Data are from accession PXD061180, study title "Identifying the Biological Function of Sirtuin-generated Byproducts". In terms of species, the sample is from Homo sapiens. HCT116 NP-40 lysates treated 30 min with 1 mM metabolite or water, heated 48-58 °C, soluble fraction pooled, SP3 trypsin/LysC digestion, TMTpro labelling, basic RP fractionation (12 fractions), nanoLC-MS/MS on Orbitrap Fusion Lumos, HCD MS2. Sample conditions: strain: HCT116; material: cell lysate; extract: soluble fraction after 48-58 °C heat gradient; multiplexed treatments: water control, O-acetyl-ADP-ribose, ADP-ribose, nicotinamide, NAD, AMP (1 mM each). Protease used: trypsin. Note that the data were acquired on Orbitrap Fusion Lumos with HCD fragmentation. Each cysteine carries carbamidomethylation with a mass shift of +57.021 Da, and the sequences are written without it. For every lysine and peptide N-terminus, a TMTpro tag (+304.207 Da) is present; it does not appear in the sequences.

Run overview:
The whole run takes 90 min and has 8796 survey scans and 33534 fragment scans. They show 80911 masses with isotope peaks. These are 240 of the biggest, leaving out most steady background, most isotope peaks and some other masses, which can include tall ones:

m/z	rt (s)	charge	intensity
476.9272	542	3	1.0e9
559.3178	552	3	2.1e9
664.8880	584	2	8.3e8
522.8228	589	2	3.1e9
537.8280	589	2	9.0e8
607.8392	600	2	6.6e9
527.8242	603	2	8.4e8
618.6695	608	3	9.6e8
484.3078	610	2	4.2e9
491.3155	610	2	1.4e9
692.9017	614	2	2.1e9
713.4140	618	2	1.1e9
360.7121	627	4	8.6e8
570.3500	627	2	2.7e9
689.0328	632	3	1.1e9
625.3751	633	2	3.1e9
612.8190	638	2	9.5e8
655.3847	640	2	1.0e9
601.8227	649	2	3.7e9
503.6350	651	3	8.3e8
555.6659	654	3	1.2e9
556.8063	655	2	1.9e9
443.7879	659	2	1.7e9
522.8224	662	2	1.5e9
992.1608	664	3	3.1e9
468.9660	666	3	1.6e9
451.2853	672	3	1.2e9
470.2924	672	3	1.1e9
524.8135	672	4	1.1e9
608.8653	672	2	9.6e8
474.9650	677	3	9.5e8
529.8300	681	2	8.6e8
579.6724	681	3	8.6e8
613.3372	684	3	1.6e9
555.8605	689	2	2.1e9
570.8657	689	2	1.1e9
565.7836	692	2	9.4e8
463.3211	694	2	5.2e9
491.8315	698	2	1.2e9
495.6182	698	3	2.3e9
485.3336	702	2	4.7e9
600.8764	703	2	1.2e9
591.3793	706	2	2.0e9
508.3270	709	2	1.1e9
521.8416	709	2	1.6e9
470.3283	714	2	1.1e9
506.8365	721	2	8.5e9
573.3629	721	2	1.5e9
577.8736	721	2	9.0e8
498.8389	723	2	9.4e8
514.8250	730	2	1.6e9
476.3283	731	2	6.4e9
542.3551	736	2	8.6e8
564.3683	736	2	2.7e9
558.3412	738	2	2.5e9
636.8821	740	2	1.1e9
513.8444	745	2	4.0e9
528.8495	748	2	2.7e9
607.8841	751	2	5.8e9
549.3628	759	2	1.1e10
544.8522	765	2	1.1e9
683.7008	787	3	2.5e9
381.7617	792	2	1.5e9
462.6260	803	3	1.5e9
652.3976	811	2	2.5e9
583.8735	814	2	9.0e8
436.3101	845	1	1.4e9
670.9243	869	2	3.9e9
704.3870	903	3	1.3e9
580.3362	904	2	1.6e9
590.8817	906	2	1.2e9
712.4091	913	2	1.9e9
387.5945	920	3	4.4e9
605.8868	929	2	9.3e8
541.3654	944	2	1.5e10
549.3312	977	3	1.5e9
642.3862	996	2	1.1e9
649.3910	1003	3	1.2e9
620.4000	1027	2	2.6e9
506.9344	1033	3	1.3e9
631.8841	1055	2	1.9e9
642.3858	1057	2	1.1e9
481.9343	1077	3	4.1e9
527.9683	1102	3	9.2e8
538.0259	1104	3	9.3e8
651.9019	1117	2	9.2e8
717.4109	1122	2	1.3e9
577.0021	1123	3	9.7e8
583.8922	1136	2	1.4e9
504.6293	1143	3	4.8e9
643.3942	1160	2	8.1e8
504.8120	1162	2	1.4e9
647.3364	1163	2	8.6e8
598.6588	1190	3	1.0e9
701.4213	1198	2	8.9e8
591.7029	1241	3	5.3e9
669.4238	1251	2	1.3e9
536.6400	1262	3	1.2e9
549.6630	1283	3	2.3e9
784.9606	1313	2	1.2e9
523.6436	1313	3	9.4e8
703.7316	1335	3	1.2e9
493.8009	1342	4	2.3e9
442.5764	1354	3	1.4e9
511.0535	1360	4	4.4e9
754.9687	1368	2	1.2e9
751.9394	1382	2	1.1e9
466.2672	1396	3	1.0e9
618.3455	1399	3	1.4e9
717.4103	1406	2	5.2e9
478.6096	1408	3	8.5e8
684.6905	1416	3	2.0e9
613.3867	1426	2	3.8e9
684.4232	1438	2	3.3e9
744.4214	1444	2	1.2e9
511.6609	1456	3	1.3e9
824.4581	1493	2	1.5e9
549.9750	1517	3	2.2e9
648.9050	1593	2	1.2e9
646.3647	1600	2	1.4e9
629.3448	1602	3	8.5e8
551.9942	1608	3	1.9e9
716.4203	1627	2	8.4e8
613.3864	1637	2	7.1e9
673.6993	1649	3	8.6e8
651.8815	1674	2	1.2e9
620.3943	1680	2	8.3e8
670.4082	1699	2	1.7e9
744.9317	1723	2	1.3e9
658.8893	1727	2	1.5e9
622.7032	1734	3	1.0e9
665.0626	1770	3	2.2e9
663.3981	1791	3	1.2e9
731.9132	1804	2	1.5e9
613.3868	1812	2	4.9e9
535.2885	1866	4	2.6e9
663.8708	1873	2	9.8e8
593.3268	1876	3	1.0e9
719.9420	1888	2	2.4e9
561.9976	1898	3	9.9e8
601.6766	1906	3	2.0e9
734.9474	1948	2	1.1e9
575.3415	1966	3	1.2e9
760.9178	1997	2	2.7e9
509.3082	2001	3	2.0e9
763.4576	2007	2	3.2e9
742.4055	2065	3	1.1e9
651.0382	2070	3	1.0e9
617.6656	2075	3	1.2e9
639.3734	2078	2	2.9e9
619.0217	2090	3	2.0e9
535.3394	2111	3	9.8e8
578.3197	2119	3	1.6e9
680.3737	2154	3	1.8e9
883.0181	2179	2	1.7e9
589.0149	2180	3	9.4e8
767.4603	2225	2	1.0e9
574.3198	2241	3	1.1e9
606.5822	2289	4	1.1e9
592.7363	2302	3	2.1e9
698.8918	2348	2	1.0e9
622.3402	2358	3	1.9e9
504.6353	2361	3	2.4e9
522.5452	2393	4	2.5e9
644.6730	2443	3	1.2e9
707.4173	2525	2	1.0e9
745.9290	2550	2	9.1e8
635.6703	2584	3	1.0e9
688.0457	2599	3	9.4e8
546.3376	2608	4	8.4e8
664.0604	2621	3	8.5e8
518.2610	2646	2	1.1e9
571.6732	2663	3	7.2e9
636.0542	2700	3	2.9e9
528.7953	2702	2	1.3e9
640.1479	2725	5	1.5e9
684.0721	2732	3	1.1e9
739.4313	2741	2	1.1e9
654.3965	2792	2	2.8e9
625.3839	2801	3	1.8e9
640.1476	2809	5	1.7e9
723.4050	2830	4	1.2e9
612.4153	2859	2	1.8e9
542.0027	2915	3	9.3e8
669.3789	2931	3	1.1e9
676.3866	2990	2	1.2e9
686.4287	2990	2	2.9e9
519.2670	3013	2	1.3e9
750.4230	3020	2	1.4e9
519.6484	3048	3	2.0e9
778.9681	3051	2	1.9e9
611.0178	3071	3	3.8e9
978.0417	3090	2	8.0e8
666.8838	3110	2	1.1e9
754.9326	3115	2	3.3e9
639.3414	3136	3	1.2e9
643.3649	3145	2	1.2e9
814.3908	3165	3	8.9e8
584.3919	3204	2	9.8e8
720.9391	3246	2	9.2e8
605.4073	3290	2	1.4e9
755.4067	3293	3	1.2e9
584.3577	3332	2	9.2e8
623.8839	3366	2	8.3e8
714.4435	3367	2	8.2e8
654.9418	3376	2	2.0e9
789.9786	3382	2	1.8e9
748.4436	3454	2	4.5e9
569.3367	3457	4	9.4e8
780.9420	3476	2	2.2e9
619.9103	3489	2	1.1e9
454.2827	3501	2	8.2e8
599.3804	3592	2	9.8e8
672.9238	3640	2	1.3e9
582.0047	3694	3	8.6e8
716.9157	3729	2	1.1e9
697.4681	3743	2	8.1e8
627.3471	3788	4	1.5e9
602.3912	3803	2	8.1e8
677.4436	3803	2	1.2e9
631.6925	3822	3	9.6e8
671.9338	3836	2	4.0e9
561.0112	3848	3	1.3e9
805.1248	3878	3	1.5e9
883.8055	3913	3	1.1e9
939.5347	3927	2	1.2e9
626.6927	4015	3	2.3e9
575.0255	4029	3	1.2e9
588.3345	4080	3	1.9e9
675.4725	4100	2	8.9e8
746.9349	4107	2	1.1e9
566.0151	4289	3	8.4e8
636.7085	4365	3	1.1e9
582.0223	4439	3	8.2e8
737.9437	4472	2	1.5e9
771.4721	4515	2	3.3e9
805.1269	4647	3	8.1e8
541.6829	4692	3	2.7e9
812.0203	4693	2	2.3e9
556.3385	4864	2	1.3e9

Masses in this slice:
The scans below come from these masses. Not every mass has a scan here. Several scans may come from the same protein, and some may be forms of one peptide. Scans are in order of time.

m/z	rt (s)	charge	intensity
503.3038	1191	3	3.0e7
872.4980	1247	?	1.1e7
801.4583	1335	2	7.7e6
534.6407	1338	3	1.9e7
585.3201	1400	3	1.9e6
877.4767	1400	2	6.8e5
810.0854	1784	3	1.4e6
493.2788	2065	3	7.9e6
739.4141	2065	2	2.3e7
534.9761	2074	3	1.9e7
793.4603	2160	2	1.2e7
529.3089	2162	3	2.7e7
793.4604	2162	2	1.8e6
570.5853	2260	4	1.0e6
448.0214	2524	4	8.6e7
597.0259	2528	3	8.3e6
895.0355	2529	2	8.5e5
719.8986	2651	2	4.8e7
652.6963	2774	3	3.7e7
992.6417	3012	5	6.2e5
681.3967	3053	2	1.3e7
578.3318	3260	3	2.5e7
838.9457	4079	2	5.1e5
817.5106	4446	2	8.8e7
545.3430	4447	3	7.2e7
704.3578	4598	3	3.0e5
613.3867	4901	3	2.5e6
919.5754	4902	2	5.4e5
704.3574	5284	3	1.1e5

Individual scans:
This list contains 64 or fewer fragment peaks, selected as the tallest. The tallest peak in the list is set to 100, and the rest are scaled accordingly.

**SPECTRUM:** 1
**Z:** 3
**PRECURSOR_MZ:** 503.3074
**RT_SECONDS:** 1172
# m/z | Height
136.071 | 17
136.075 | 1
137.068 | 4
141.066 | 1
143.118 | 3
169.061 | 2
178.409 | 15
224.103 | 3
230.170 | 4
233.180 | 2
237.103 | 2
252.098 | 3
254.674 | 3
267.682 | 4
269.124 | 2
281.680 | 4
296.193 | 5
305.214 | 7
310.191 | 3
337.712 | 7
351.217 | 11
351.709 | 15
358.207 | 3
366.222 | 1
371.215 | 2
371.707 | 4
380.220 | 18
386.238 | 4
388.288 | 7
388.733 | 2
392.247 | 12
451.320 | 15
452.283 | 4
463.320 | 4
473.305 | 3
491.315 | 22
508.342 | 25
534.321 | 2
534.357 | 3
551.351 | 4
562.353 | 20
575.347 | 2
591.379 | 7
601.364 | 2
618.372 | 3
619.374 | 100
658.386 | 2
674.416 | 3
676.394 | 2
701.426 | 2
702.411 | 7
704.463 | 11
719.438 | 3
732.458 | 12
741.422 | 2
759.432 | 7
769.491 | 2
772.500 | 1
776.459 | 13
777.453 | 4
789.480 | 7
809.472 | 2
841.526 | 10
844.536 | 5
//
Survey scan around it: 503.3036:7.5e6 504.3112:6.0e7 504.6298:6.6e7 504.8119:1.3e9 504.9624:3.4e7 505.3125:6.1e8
Sequences that fit: {"SVAGIGQT(-h2o)GK": "probable, 90%"}
From: Scavenger receptor class B member 1 (SCARB1, Q8WTV0)
Peaks accounted for: internal-T(-h2o)G at 141.066, y2++ at 254.674, internal-GQT(-h2o) at 269.124, y3++ at 296.193, intact tag at 305.214, y4-H2O++ at 351.217, y4-NH3++ at 351.709, y5-NH3++ at 380.220, y5++ at 388.733, b1 at 392.247, y1 at 451.320, a2 at 463.320, b2-H2O at 473.305, b2 at 491.315, y2 at 508.342, a3 at 534.357, b3 at 562.353, y3 at 591.379, b4-H2O at 601.364, b4 at 619.374, y4-H2O at 701.426, y4-NH3 at 702.411, a5 at 704.463, y4 at 719.438, b5 at 732.458, y5-NH3 at 759.432, y5 at 776.459, b6 at 789.480

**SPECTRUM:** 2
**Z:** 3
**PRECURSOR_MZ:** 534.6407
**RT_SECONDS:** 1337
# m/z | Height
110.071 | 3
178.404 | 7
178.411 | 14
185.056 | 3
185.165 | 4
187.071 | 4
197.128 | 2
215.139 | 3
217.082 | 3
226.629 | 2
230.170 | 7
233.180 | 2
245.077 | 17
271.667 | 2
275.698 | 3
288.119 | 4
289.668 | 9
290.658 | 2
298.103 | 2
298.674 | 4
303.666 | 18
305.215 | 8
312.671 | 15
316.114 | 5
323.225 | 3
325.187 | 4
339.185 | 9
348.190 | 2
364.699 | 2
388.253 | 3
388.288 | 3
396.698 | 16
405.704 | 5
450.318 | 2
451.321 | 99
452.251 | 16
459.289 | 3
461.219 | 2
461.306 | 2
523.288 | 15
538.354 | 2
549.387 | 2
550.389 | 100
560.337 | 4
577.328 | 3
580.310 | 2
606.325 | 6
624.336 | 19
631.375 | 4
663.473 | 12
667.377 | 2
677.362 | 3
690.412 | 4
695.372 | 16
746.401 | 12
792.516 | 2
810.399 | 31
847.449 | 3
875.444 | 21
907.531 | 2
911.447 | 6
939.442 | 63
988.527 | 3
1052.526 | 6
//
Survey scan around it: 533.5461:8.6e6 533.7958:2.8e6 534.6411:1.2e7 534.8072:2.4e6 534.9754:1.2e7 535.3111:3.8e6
Sequences that fit: {"M(ox)ATADEIVK": "secure, 99%"}
From: Triokinase/FMN cyclase (TKFC, Q3LXA3)
Peaks accounted for: internal-AD at 187.071, internal-DE-CO at 217.082, internal-DE at 245.077, y2++ at 275.698, internal-TAD at 288.119, internal-ADE-H2O at 298.103, intact tag at 305.215, internal-ADE at 316.114, y4-NH3++ at 388.253, y1 at 451.321, b1 at 452.251, b2-CH4SO at 459.289, b2 at 523.288, y2 at 550.389, b3-CH4SO at 560.337, b3-H2O at 606.325, b3 at 624.336, b4-CH4SO at 631.375, y3 at 663.473, a4 at 667.377, b4-H2O at 677.362, b4 at 695.372, b5-CH4SO at 746.401, y4 at 792.516, b5 at 810.399, b6-CH4SO at 875.444, a6 at 911.447, b6 at 939.442, b7-CH4SO at 988.527, b7 at 1052.526

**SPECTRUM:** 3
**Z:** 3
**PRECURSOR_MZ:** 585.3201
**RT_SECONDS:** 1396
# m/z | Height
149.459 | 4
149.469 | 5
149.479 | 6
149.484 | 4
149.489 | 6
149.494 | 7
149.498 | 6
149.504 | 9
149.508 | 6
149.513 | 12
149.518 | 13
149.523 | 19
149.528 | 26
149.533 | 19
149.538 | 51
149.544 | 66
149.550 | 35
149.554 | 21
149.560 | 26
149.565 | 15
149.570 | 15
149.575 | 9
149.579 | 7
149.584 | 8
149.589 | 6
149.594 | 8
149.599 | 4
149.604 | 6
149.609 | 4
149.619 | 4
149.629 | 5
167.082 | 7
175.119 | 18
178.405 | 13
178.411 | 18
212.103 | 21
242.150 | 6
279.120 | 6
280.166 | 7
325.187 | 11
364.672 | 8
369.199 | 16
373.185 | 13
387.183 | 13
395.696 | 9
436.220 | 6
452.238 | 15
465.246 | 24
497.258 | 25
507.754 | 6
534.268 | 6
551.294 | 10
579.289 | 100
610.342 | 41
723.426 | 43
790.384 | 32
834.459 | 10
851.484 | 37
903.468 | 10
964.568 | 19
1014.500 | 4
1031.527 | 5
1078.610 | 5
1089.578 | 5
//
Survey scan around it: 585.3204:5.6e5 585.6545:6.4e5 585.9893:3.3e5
Sequences that fit: {"CNPNLQLLQGHR": "secure, 99%"}
From: Triokinase/FMN cyclase (TKFC, Q3LXA3)
Peaks accounted for: y1 at 175.119, internal-PNL at 325.187, y3 at 369.199, b1 at 465.246, y4 at 497.258, a2 at 551.294, b2 at 579.289, y5 at 610.342, y6 at 723.426, b4 at 790.384, y7-NH3 at 834.459, y7 at 851.484, b5 at 903.468, y8 at 964.568, b6-NH3 at 1014.500, b6 at 1031.527, y9 at 1078.610

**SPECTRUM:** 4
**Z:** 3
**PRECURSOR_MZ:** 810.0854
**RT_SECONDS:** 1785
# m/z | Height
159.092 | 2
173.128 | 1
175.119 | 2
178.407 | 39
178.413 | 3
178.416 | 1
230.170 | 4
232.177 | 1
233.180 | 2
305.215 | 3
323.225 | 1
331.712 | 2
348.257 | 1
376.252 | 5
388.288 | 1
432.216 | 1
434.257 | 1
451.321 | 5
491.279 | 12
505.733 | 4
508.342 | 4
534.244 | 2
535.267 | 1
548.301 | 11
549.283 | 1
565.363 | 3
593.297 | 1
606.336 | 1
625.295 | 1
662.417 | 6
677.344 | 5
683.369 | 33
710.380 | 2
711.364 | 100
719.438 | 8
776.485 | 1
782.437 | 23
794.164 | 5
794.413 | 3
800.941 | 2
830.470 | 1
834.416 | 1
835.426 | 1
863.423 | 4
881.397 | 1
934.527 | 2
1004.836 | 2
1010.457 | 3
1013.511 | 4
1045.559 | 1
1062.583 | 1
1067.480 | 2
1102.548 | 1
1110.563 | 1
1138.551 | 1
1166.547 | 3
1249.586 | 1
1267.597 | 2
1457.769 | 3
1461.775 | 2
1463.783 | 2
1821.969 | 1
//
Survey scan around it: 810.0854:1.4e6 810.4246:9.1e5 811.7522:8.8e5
Sequences that fit: {"EDQWM(ox)GVTVQSQGPGGK": "secure, 99%"}
From: Integrin alpha-6 (ITGA6, P23229)
Peaks accounted for: imm(W) at 159.092, intact tag at 305.215, y4++ at 331.712, b1 at 434.257, y1 at 451.321, y2 at 508.342, b2 at 549.283, y3 at 565.363, y4 at 662.417, b3 at 677.344, y5 at 719.438, y6-NH3 at 830.470, a4 at 835.426, b4 at 863.423, y7 at 934.527, b5 at 1010.457, y8-NH3 at 1045.559, y8 at 1062.583, b6 at 1067.480, b7-CH4SO at 1102.548, a7 at 1138.551, b7 at 1166.547, b8-H2O at 1249.586, b8 at 1267.597

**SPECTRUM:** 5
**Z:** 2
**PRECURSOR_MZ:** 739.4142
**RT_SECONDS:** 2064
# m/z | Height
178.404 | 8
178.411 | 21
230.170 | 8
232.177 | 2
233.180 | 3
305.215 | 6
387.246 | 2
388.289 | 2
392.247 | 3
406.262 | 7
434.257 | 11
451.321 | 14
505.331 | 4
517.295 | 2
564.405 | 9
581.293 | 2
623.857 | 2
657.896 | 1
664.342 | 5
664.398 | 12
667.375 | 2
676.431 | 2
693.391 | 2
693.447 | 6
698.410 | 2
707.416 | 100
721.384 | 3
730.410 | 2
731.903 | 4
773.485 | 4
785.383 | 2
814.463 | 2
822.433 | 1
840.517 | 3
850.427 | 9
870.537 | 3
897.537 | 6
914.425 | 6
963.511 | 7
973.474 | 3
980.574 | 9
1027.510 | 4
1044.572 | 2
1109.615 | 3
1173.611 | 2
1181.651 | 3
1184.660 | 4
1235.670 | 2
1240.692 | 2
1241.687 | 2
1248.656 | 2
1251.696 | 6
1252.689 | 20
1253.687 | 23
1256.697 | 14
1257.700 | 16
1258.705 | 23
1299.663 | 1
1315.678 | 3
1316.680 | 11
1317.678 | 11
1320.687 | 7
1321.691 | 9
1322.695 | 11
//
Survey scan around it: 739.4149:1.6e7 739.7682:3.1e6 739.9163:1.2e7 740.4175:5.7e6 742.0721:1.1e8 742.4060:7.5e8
Sequences that fit: {"EM(ox)GFELK": "secure, 99%"}
From: Ubiquitin-associated protein 1 (UBAP1, Q9NZ09)
Peaks accounted for: intact tag at 305.215, a1 at 406.262, b1 at 434.257, y1 at 451.321, b2-CH4SO at 517.295, y2 at 564.405, b2 at 581.293, y3 at 693.447, precursor-CH4SO++ at 707.416, b4-CH4SO at 721.384, precursor-H2O++ at 730.410, b4 at 785.383, y4 at 840.517, b5-CH4SO at 850.427, y5 at 897.537, b5 at 914.425, b6-CH4SO at 963.511, y6-CH4SO at 980.574, b6 at 1027.510, y6 at 1044.572

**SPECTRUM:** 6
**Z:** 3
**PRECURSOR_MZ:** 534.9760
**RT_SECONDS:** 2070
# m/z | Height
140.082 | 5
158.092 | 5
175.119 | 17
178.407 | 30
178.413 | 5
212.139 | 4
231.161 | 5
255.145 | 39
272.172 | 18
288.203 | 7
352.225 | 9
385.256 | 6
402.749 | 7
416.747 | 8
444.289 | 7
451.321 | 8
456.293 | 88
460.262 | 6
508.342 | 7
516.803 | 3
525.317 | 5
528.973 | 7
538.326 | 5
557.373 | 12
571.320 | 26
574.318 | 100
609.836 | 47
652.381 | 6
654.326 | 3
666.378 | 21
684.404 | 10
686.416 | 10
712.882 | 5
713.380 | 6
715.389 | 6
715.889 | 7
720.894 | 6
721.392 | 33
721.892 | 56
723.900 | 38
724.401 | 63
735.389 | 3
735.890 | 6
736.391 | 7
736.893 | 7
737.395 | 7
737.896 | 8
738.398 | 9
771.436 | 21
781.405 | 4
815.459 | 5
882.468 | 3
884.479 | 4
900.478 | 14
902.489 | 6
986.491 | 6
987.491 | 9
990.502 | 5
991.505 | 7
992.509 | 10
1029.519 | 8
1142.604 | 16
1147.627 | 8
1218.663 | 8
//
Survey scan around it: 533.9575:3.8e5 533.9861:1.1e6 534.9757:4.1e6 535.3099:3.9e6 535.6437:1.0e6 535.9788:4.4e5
Sequences that fit: {"RLEESLDALPR": "secure, 99%"}
From: Rho family-interacting cell polarization regulator 1 (RIPOR1, Q6ZS17)
Peaks accounted for: y1-NH3 at 158.092, y1 at 175.119, b1++ at 231.161, y2-NH3 at 255.145, y2 at 272.172, b3++ at 352.225, y3 at 385.256, b4++ at 416.747, y4 at 456.293, b5++ at 460.262, b6++ at 516.803, precursor-H2O+++ at 528.973, b2-NH3 at 557.373, y5 at 571.320, b7++ at 574.318, b8++ at 609.836, b9++ at 666.378, y6 at 684.404, b3-NH3 at 686.416, y7 at 771.436, b4-NH3 at 815.459, y8-H2O at 882.468, y8 at 900.478, b5-NH3 at 902.489, y9 at 1029.519, y10 at 1142.604, b7 at 1147.627, b8 at 1218.663

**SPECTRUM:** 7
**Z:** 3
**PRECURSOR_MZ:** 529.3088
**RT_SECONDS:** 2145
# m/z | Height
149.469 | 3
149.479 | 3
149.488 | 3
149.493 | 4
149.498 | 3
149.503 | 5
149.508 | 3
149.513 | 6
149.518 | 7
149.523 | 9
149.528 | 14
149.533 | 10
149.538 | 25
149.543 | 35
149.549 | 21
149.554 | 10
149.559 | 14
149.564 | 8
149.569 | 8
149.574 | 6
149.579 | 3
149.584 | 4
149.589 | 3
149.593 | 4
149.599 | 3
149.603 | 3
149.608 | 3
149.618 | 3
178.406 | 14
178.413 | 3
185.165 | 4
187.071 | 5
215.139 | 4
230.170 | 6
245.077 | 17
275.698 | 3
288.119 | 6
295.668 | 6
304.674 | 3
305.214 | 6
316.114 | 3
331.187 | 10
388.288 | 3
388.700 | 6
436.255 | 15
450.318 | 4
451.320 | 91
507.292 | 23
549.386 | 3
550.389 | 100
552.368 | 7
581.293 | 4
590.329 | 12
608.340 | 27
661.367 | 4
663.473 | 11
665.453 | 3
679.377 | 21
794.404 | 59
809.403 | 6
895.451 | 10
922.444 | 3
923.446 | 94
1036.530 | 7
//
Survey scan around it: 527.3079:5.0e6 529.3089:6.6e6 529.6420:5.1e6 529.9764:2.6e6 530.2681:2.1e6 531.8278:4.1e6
Compared with scan 2, this peptide measures about 16.00 Da lighter. Shared peaks include scan 2's y1, y2, y2++ and y3. Moved by the same mass: scan 2's b1 to 436.255, b2 to 507.292, b3 to 608.340, b4 to 679.377, b5 to 794.404.
Sequences that fit: {"MATADEIVK": "secure, 99%"}
From: Triokinase/FMN cyclase (TKFC, Q3LXA3)
Peaks accounted for: internal-AD at 187.071, internal-DE at 245.077, y2++ at 275.698, internal-TAD at 288.119, intact tag at 305.214, internal-ADE at 316.114, b1 at 436.255, y1 at 451.320, b2 at 507.292, y2 at 550.389, b3-H2O at 590.329, b3 at 608.340, b4-H2O at 661.367, y3 at 663.473, b4 at 679.377, b5 at 794.404, a6 at 895.451, b6 at 923.446, b7 at 1036.530

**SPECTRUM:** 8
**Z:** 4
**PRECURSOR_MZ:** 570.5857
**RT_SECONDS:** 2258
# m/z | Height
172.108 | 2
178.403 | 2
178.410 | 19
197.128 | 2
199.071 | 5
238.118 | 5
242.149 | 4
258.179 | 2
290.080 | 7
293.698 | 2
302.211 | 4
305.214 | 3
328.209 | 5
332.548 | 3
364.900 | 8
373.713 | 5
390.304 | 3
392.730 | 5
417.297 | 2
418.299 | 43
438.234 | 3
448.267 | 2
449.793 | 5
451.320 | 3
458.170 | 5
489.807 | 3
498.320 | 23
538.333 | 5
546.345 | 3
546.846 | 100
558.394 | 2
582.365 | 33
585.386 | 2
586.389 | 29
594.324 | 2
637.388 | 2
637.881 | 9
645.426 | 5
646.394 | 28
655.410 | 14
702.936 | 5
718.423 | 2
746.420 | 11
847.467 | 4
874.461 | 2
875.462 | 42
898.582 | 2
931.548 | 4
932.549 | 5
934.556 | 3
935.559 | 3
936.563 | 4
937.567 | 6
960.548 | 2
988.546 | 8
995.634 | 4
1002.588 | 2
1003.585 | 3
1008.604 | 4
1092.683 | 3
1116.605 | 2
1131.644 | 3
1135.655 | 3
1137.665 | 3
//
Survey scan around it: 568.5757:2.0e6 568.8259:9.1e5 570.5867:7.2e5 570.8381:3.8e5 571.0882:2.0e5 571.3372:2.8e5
Sequences that fit: {"LPACEIQAPPPRPPK": "secure, 99%"}
From: Protein THEMIS2 (THEMIS2, Q5TEJ8)
Peaks accounted for: internal-IQ at 242.149, internal-CE at 290.080, intact tag at 305.214, y6+++ at 332.548, y7+++ at 364.900, a1 at 390.304, b1 at 418.299, internal-PPPR at 448.267, y5++ at 449.793, y1 at 451.320, internal-PACE at 458.170, y6-NH3++ at 489.807, y6++ at 498.320, y7-NH3++ at 538.333, y7++ at 546.846, a3 at 558.394, y8++ at 582.365, b3 at 586.389, y9-NH3++ at 637.881, y3 at 645.426, y9++ at 646.394, y10++ at 702.936, a4 at 718.423, b4 at 746.420, y12++ at 847.467, b5 at 875.462, y5 at 898.582, a6 at 960.548, b6 at 988.546, y6 at 995.634, y7 at 1092.683, b7 at 1116.605

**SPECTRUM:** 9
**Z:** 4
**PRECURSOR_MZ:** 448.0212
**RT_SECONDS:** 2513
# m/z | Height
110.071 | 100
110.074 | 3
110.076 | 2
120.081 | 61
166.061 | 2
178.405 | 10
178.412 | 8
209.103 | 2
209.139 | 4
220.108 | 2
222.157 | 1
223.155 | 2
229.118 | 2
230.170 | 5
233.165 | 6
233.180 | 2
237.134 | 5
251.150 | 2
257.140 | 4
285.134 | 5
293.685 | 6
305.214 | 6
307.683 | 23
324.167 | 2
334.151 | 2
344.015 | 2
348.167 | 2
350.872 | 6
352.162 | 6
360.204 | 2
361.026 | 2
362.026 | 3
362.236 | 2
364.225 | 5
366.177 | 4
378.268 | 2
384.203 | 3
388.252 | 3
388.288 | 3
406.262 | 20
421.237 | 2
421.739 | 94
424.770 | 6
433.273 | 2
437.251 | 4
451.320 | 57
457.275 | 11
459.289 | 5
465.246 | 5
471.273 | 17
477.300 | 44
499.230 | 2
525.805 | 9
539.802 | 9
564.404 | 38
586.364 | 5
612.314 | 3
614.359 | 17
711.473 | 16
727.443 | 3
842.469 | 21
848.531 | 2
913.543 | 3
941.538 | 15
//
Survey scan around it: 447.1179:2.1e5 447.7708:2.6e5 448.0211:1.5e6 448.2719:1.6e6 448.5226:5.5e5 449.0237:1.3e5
Sequences that fit: {"TAHIDVHFLK": "secure, 99%"}
From: Integrin alpha-6 (ITGA6, P23229)
Peaks accounted for: imm(H) at 110.071, imm(F) at 120.081, internal-AH at 209.103, internal-VH-CO at 209.139, internal-HI-CO at 223.155, internal-ID at 229.118, internal-VH at 237.134, internal-HI at 251.150, internal-HF-CO at 257.140, internal-HF at 285.134, intact tag at 305.214, b3++ at 307.683, internal-DVH at 352.162, b7+++ at 360.204, b4++ at 364.225, internal-HID at 366.177, a1 at 378.268, internal-VHF at 384.203, b1 at 406.262, b5++ at 421.739, y4++ at 424.770, y1 at 451.320, b2-H2O at 459.289, internal-HIDV at 465.246, b6++ at 471.273, b2 at 477.300, internal-DVHF at 499.230, b7++ at 539.802, y2 at 564.404, a3 at 586.364, b3 at 614.359, y3 at 711.473, b4 at 727.443, b5 at 842.469, y4 at 848.531, a6 at 913.543, b6 at 941.538

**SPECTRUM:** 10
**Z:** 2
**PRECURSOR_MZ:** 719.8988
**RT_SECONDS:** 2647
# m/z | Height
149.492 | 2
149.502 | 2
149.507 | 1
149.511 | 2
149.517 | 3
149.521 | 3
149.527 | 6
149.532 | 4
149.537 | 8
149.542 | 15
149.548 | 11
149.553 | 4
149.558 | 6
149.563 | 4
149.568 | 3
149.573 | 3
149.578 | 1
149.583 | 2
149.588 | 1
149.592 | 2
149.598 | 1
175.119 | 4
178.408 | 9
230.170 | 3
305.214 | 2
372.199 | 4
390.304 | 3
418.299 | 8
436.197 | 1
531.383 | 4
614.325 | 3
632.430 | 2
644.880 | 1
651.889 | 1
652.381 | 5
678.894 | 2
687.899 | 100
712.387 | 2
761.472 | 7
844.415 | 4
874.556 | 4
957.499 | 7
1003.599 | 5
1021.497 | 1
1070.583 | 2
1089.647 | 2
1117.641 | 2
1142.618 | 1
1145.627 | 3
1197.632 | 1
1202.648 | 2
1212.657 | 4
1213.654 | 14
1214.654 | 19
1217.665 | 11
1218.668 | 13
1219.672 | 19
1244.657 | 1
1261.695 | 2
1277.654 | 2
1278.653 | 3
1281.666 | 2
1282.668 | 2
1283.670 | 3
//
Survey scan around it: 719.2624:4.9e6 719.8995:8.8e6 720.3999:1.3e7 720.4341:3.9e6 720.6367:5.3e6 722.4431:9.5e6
Sequences that fit: {"LITEIENM(ox)R": "probable, 90%"}
From: Pre-mRNA-processing factor 39 (PRPF39, Q86UA1)
Peaks accounted for: y1 at 175.119, intact tag at 305.214, y3-CH4SO at 372.199, a1 at 390.304, b1 at 418.299, y3 at 436.197, b2 at 531.383, y5-CH4SO at 614.325, b3 at 632.430, precursor-CH4SO++ at 687.899, b4 at 761.472, y7-CH4SO at 844.415, b5 at 874.556, y8-CH4SO at 957.499, b6 at 1003.599, y8 at 1021.497, a7 at 1089.647, b7 at 1117.641

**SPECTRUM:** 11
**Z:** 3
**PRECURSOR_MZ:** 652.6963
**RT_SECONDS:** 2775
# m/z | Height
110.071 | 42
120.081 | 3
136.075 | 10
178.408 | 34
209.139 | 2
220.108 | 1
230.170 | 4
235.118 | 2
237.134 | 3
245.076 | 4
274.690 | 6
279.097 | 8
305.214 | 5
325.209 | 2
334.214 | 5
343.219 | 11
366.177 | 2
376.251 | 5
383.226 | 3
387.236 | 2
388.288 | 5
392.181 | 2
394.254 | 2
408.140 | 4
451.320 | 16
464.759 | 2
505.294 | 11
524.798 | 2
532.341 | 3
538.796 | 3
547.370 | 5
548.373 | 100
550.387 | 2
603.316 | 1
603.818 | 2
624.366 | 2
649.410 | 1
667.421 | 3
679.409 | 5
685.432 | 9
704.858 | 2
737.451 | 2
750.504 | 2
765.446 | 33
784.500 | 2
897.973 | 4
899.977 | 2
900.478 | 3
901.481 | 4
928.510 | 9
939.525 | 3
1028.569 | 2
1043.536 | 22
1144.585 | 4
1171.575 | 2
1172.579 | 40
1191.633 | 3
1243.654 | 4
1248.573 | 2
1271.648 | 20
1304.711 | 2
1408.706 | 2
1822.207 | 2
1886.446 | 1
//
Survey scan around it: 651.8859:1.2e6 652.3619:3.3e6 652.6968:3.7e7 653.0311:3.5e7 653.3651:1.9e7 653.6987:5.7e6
Sequences that fit: {"AEFLYDEVHPK": "secure, 99%"}
From: Twinfilin-2 (TWF2, Q6IBS0)
Peaks accounted for: imm(H) at 110.071, imm(F) at 120.081, imm(Y) at 136.075, internal-VH-CO at 209.139, internal-HP at 235.118, internal-VH at 237.134, internal-DE at 245.076, y2++ at 274.690, internal-YD at 279.097, intact tag at 305.214, y3++ at 343.219, internal-EVH at 366.177, b1 at 376.251, internal-LYD at 392.181, internal-YDE at 408.140, y1 at 451.320, b2 at 505.294, y2 at 548.373, a3 at 624.366, y3-H2O at 667.421, y3 at 685.432, b9++ at 704.858, a4 at 737.451, b4 at 765.446, y4 at 784.500, b5 at 928.510, y6 at 1028.569, b6 at 1043.536, a7 at 1144.585, b7 at 1172.579, y7 at 1191.633, a8 at 1243.654, b8 at 1271.648, y8 at 1304.711, b9 at 1408.706

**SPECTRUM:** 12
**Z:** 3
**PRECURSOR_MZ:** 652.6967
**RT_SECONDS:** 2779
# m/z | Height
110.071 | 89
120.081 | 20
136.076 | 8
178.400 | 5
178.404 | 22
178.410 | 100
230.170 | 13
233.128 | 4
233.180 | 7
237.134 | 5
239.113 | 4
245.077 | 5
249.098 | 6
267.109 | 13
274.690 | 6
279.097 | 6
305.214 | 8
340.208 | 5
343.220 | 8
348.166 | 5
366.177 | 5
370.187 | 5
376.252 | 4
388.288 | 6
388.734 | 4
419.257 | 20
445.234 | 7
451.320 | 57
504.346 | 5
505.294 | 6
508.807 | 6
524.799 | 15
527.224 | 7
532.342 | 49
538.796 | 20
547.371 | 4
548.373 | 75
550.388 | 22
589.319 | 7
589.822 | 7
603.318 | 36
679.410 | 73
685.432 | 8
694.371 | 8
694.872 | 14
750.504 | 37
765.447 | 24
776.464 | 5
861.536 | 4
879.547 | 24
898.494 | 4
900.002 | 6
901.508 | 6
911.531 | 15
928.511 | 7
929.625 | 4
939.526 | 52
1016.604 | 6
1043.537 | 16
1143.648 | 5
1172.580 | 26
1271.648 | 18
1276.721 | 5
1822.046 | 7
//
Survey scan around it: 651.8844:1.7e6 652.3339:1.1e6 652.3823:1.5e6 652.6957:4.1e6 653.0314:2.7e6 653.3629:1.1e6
The same precursor as scan 11 and at about the same time. Recurring here: that scan's b6, b7, b8, y1, y2, y2++, y3 and y3++.
Sequences that fit: {"AEFLYDEVHPK": "secure, 99%"}
From: Twinfilin-2 (TWF2, Q6IBS0)
Peaks accounted for: imm(H) at 110.071, imm(F) at 120.081, imm(Y) at 136.076, y2++ at 274.690, intact tag at 305.214, y3++ at 343.220, internal-EVH-H2O at 348.166, internal-EVH at 366.177, b1 at 376.252, y1 at 451.320, b2 at 505.294, y2 at 548.373, y3 at 685.432, b4 at 765.447, b5 at 928.511, b6 at 1043.537, b7 at 1172.580, b8 at 1271.648

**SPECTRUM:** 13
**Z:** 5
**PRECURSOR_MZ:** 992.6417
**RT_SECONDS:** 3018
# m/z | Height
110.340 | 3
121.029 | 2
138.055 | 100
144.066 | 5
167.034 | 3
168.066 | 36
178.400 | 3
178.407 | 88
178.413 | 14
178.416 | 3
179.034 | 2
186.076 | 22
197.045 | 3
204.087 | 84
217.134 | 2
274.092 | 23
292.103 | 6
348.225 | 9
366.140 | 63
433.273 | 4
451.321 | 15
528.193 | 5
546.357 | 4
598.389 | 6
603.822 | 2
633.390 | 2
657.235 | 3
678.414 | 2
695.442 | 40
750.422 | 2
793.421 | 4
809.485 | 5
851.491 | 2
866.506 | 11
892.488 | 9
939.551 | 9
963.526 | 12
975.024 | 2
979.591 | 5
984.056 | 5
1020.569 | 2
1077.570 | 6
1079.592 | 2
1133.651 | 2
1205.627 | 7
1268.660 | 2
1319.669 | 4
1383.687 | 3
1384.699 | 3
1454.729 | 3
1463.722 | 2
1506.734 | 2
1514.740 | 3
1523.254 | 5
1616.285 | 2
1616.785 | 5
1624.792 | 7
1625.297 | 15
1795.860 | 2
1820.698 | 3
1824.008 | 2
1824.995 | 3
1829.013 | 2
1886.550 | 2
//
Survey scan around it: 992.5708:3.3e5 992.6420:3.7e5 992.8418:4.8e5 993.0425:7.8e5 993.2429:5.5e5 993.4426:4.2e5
Sequences that fit: {"QLSCVANQN(HexNAc4Hex5NeuAc1)GSQADCELGNPFK": "probable, 90%"}
From: Integrin alpha-6 (ITGA6, P23229)
Peaks accounted for: oxonium HexNAc fragment at 138.055, oxonium HexNAc fragment at 144.066, oxonium HexNAc-2H2O at 168.066, oxonium HexNAc-H2O at 186.076, oxonium HexNAc at 204.087, oxonium NeuAc-H2O at 274.092, oxonium NeuAc at 292.103, y3++ at 348.225, oxonium HexHexNAc at 366.140, b1 at 433.273, y1 at 451.321, oxonium Hex2HexNAc at 528.193, b2 at 546.357, y2 at 598.389, b3 at 633.390, oxonium HexHexNAcNeuAc at 657.235, y3-NH3 at 678.414, y3 at 695.442, b4 at 793.421, y4 at 809.485, y5 at 866.506, b5 at 892.488, b6 at 963.526, y6 at 979.591, b7 at 1077.570, b8 at 1205.627, y8 at 1268.660, b9 at 1319.669, y9 at 1383.687, y9 13C at 1384.699, y10 at 1454.729, b11 at 1463.722, Y0++ at 1523.254, Y1++ at 1624.792, Y1++ 13C at 1625.297

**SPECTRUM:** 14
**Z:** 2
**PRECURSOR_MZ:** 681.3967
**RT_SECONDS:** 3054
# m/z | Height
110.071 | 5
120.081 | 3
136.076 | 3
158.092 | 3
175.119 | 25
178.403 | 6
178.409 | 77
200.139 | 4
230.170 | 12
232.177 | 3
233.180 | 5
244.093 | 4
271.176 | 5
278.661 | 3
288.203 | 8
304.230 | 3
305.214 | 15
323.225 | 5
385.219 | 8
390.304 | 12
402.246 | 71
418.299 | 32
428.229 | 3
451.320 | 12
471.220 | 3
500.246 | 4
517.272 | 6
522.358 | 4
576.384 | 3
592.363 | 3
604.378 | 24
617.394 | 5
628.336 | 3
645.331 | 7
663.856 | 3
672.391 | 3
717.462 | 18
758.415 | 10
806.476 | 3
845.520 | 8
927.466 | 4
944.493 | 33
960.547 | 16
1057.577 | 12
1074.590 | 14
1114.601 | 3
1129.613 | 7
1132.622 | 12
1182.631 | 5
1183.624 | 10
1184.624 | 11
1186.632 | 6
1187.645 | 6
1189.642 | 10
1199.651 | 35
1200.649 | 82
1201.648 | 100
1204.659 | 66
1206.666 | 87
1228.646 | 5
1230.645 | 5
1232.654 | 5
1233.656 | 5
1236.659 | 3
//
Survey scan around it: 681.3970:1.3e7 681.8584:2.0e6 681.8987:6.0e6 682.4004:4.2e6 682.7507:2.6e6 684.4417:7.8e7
Sequences that fit: {"LWLQDNIR": "secure, 99%"}
From: Integrin alpha-6 (ITGA6, P23229)
Peaks accounted for: y1-NH3 at 158.092, y1 at 175.119, y2-NH3 at 271.176, y2 at 288.203, intact tag at 305.214, y3-NH3 at 385.219, a1 at 390.304, y3 at 402.246, b1 at 418.299, internal-WLQ at 428.229, internal-LQDN at 471.220, y4-NH3 at 500.246, y4 at 517.272, a2 at 576.384, b2 at 604.378, y5 at 645.331, precursor-H2O++ at 672.391, b3 at 717.462, y6 at 758.415, b4 at 845.520, y7-NH3 at 927.466, y7 at 944.493, b5 at 960.547, b6 at 1074.590

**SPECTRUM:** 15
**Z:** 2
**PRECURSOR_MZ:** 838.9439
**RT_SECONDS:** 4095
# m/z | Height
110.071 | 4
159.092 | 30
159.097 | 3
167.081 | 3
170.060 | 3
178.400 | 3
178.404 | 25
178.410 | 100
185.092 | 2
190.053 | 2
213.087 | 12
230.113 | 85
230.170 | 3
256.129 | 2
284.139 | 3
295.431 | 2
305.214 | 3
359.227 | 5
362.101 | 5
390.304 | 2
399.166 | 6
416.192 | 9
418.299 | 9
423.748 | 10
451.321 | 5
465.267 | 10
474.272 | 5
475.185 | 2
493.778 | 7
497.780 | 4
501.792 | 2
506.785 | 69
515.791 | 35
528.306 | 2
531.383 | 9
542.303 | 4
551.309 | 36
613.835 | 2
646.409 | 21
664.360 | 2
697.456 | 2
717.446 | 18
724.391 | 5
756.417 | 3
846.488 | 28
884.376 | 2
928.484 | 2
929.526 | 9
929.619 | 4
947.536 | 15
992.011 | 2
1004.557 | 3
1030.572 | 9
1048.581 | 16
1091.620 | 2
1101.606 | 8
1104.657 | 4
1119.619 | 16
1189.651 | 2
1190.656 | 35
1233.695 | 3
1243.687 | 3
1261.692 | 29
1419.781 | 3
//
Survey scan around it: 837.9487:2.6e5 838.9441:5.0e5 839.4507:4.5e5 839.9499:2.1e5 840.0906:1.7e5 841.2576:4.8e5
Sequences that fit: {"LIDAETTAAAWPN": "secure, 99%"}
From: Triokinase/FMN cyclase (TKFC, Q3LXA3)
Peaks accounted for: imm(W) at 159.092, y2-NH3 at 213.087, y2 at 230.113, internal-WP at 284.139, intact tag at 305.214, a1 at 390.304, y3-NH3 at 399.166, y3 at 416.192, b1 at 418.299, b2 at 531.383, b3 at 646.409, b4 at 717.446, b5 at 846.488, b6-H2O at 929.526, b6 at 947.536, b7-H2O at 1030.572, b7 at 1048.581, a8 at 1091.620, b8-H2O at 1101.606, b8 at 1119.619, b9 at 1190.656, a10 at 1233.695, b10-H2O at 1243.687, b10 at 1261.692

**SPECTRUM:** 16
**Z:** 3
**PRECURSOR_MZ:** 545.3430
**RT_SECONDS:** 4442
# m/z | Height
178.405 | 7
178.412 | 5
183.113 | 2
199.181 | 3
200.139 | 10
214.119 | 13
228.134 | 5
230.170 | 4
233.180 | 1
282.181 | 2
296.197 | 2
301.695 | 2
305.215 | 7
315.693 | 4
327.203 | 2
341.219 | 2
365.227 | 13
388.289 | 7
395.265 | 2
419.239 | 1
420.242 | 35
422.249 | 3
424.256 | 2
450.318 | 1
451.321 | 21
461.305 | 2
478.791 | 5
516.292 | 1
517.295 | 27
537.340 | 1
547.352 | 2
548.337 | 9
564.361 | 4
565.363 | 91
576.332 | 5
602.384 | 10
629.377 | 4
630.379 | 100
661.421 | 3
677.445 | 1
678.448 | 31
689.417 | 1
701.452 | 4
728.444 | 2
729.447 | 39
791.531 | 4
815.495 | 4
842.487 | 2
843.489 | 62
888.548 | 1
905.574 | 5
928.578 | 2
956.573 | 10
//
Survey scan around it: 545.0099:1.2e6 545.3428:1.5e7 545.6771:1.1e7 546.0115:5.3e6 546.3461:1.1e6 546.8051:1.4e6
Sequences that fit: {"DPLVNLINK": "secure, 99%"}
From: Scavenger receptor class B member 1 (SCARB1, Q8WTV0)
Peaks accounted for: internal-NL-CO at 200.139, internal-VN at 214.119, internal-NL at 228.134, intact tag at 305.215, internal-LVN at 327.203, internal-NLI at 341.219, b1 at 420.242, internal-PLVN at 424.256, y1 at 451.321, b2 at 517.295, internal-PLVNL at 537.340, y2-H2O at 547.352, y2-NH3 at 548.337, y2 at 565.363, a3 at 602.384, b3 at 630.379, y3-NH3 at 661.421, y3 at 678.448, a4 at 701.452, b4 at 729.447, y4 at 791.531, a5 at 815.495, b5 at 843.489, y5-NH3 at 888.548, y5 at 905.574, a6 at 928.578, b6 at 956.573

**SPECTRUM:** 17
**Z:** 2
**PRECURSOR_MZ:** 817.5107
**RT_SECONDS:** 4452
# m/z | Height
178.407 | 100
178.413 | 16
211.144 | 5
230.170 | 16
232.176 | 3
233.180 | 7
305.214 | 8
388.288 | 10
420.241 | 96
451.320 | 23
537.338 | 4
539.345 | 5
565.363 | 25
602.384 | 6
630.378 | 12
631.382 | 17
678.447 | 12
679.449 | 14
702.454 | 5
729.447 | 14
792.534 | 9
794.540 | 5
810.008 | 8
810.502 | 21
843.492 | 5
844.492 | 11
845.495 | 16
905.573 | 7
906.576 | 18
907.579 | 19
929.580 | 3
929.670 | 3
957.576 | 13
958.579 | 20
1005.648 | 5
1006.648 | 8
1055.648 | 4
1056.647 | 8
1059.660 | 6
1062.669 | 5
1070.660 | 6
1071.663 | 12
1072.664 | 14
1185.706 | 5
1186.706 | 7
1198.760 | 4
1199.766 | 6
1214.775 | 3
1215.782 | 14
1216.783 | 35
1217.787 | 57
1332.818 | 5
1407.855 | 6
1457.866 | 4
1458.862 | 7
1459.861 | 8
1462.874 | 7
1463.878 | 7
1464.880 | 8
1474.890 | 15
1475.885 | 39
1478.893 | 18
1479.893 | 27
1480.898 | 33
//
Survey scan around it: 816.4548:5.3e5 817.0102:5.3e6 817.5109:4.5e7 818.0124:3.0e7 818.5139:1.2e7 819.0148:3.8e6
Same neutral mass as scan 16, at another charge and at about the same time. Recurring here: that scan's b1, b3, b4, b5, y1, y2, y3 and y5.
Sequences that fit: {"DPLVNLINK": "secure, 99%"}
From: Scavenger receptor class B member 1 (SCARB1, Q8WTV0)
Peaks accounted for: intact tag at 305.214, b1 at 420.241, y1 at 451.320, internal-PLVNL at 537.338, y2 at 565.363, a3 at 602.384, b3 at 630.378, y3 at 678.447, b4 at 729.447, b5 at 843.492, y5 at 905.573, y8 at 1214.775

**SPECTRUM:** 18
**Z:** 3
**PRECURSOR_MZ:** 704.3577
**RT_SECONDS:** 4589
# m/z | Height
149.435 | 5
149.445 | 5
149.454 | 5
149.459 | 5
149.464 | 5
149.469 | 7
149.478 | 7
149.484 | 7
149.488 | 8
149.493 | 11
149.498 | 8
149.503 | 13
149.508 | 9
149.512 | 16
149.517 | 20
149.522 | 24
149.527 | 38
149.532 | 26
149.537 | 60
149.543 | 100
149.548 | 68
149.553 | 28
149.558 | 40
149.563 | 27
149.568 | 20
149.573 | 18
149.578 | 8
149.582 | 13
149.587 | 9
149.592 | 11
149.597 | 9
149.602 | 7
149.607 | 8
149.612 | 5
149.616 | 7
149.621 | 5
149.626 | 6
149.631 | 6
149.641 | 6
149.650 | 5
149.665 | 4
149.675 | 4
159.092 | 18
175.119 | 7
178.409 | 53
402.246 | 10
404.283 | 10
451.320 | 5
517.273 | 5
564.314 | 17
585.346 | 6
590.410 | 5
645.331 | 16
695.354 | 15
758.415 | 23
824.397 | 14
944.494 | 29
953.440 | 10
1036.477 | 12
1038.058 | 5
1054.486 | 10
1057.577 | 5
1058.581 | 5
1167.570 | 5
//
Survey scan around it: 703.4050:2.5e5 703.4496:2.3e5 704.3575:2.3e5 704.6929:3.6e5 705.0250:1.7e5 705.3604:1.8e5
Compared with scan 14, this peptide measures about 749.27 Da heavier. Shared peaks include scan 14's y1, y3, y4, y5, y6 and y7. Shifted by that mass: that scan's b1 to 1167.570 (b7 here).
Sequences that fit: {"VCMEETLWLQDNIR": "secure, 99%"}
From: Integrin alpha-6 (ITGA6, P23229)
Peaks accounted for: imm(W) at 159.092, y1 at 175.119, y3 at 402.246, b1 at 404.283, y4 at 517.273, b2 at 564.314, y5 at 645.331, b3 at 695.354, y6 at 758.415, b4 at 824.397, y7 at 944.494, b5 at 953.440, b6-H2O at 1036.477, b6 at 1054.486, y8 at 1057.577, y8 13C at 1058.581, b7 at 1167.570

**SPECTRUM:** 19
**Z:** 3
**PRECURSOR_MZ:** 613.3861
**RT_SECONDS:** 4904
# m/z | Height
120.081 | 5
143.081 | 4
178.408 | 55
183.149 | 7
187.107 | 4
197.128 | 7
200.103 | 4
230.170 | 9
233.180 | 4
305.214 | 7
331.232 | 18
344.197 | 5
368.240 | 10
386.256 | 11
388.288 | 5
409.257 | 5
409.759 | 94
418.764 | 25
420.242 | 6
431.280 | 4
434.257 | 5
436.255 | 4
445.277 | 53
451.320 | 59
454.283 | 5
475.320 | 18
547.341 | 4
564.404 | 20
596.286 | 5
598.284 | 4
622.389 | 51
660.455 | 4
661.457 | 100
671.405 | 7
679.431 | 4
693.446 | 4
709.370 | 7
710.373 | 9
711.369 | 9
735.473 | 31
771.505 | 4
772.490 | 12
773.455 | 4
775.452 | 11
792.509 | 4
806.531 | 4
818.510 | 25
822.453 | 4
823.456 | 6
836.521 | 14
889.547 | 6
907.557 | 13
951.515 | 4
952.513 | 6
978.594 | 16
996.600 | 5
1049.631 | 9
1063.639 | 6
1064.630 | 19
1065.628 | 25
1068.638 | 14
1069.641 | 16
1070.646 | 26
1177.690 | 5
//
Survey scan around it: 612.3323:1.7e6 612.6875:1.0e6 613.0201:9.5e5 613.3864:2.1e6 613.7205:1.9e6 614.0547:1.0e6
Sequences that fit: {"GLFLTAAAQPLK": "secure, 99%"}
From: Triokinase/FMN cyclase (TKFC, Q3LXA3)
Peaks accounted for: imm(F) at 120.081, internal-AA at 143.081, internal-AQ at 200.103, intact tag at 305.214, y3++ at 331.232, y1 at 451.320, b2 at 475.320, y2 at 564.404, b3 at 622.389, y3 at 661.457, b4 at 735.473, y4-H2O at 771.505, y4-NH3 at 772.490, b5-H2O at 818.510, b5 at 836.521, b6-H2O at 889.547, b6 at 907.557, b7 at 978.594, b8 at 1049.631, b9 at 1177.690

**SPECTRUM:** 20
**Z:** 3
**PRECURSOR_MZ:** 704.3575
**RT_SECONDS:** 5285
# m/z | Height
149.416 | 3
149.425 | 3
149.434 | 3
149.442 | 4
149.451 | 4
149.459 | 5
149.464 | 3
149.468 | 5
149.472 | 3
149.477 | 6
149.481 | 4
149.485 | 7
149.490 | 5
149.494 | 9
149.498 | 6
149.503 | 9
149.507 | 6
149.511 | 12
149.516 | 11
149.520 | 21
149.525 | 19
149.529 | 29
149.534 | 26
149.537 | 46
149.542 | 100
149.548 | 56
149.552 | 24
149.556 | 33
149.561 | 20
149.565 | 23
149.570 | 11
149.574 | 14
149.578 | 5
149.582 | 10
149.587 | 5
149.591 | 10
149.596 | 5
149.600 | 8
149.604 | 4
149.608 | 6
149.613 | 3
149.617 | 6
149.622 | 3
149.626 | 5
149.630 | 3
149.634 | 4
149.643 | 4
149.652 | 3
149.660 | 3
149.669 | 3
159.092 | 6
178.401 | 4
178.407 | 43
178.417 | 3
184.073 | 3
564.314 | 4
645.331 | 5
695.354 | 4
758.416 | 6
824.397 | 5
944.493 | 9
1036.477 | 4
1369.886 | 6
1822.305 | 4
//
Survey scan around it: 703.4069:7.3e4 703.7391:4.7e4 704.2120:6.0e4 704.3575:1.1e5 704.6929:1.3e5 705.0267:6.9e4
Same precursor as scan 18, but 12 min later. The peaks in common include that scan's b2, b3, b4, y5, y6 and y7.
Sequences that fit: {"VCMEETLWLQDNIR": "probable, 90%"}
From: Integrin alpha-6 (ITGA6, P23229)
Peaks accounted for: imm(W) at 159.092, b2 at 564.314, y5 at 645.331, b3 at 695.354, y6 at 758.416, b4 at 824.397, y7 at 944.493, b6-H2O at 1036.477

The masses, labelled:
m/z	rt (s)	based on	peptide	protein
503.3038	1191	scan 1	SVAGIGQT(-h2o)GK	SCARB1
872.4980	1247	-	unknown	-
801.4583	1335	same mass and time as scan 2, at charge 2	M(ox)ATADEIVK	TKFC
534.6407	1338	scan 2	M(ox)ATADEIVK	TKFC
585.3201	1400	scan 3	CNPNLQLLQGHR	TKFC
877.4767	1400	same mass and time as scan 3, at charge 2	CNPNLQLLQGHR	TKFC
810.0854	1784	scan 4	EDQWM(ox)GVTVQSQGPGGK	ITGA6
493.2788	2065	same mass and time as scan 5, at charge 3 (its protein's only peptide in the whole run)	EM(ox)GFELK	UBAP1 (rests on one peptide)
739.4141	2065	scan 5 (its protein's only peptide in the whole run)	EM(ox)GFELK	UBAP1 (rests on one peptide)
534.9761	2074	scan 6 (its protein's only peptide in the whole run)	RLEESLDALPR	RIPOR1 (rests on one peptide)
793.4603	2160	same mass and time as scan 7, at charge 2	MATADEIVK	TKFC
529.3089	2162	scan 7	MATADEIVK	TKFC
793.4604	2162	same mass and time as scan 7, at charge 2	MATADEIVK	TKFC
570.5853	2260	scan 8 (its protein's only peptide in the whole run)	LPACEIQAPPPRPPK	THEMIS2 (rests on one peptide)
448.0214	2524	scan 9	TAHIDVHFLK	ITGA6
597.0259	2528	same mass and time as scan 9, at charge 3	TAHIDVHFLK	ITGA6
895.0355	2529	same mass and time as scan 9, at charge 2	TAHIDVHFLK	ITGA6
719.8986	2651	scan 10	LITEIENM(ox)R	PRPF39
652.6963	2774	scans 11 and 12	AEFLYDEVHPK	TWF2
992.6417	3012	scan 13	QLSCVANQN(HexNAc4Hex5NeuAc1)GSQADCELGNPFK	ITGA6
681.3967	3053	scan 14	LWLQDNIR	ITGA6
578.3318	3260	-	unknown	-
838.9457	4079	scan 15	LIDAETTAAAWPN	TKFC
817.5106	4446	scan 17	DPLVNLINK	SCARB1
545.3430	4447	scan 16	DPLVNLINK	SCARB1
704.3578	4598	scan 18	VCMEETLWLQDNIR	ITGA6
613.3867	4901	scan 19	GLFLTAAAQPLK	TKFC
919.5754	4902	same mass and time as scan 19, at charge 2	GLFLTAAAQPLK	TKFC
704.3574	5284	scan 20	VCMEETLWLQDNIR	ITGA6

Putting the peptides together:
- Scans 1, 16 and 17: 2 peptides of Scavenger receptor class B member 1 (SCARB1, Q8WTV0). These scans cover residues 185-193 and 396-405 of its 552 residues.
- Scans 2, 3, 7, 15 and 19: 4 peptides of Triokinase/FMN cyclase (TKFC, Q3LXA3). These scans cover residues 24-35, 231-239, 326-338 and 452-463 of its 575 residues.
- Scans 4, 9, 13, 14, 18 and 20: 5 peptides of Integrin alpha-6 (ITGA6, P23229). These scans cover residues 111-127, 600-613, 653-662 and 762-783 of its 1130 residues.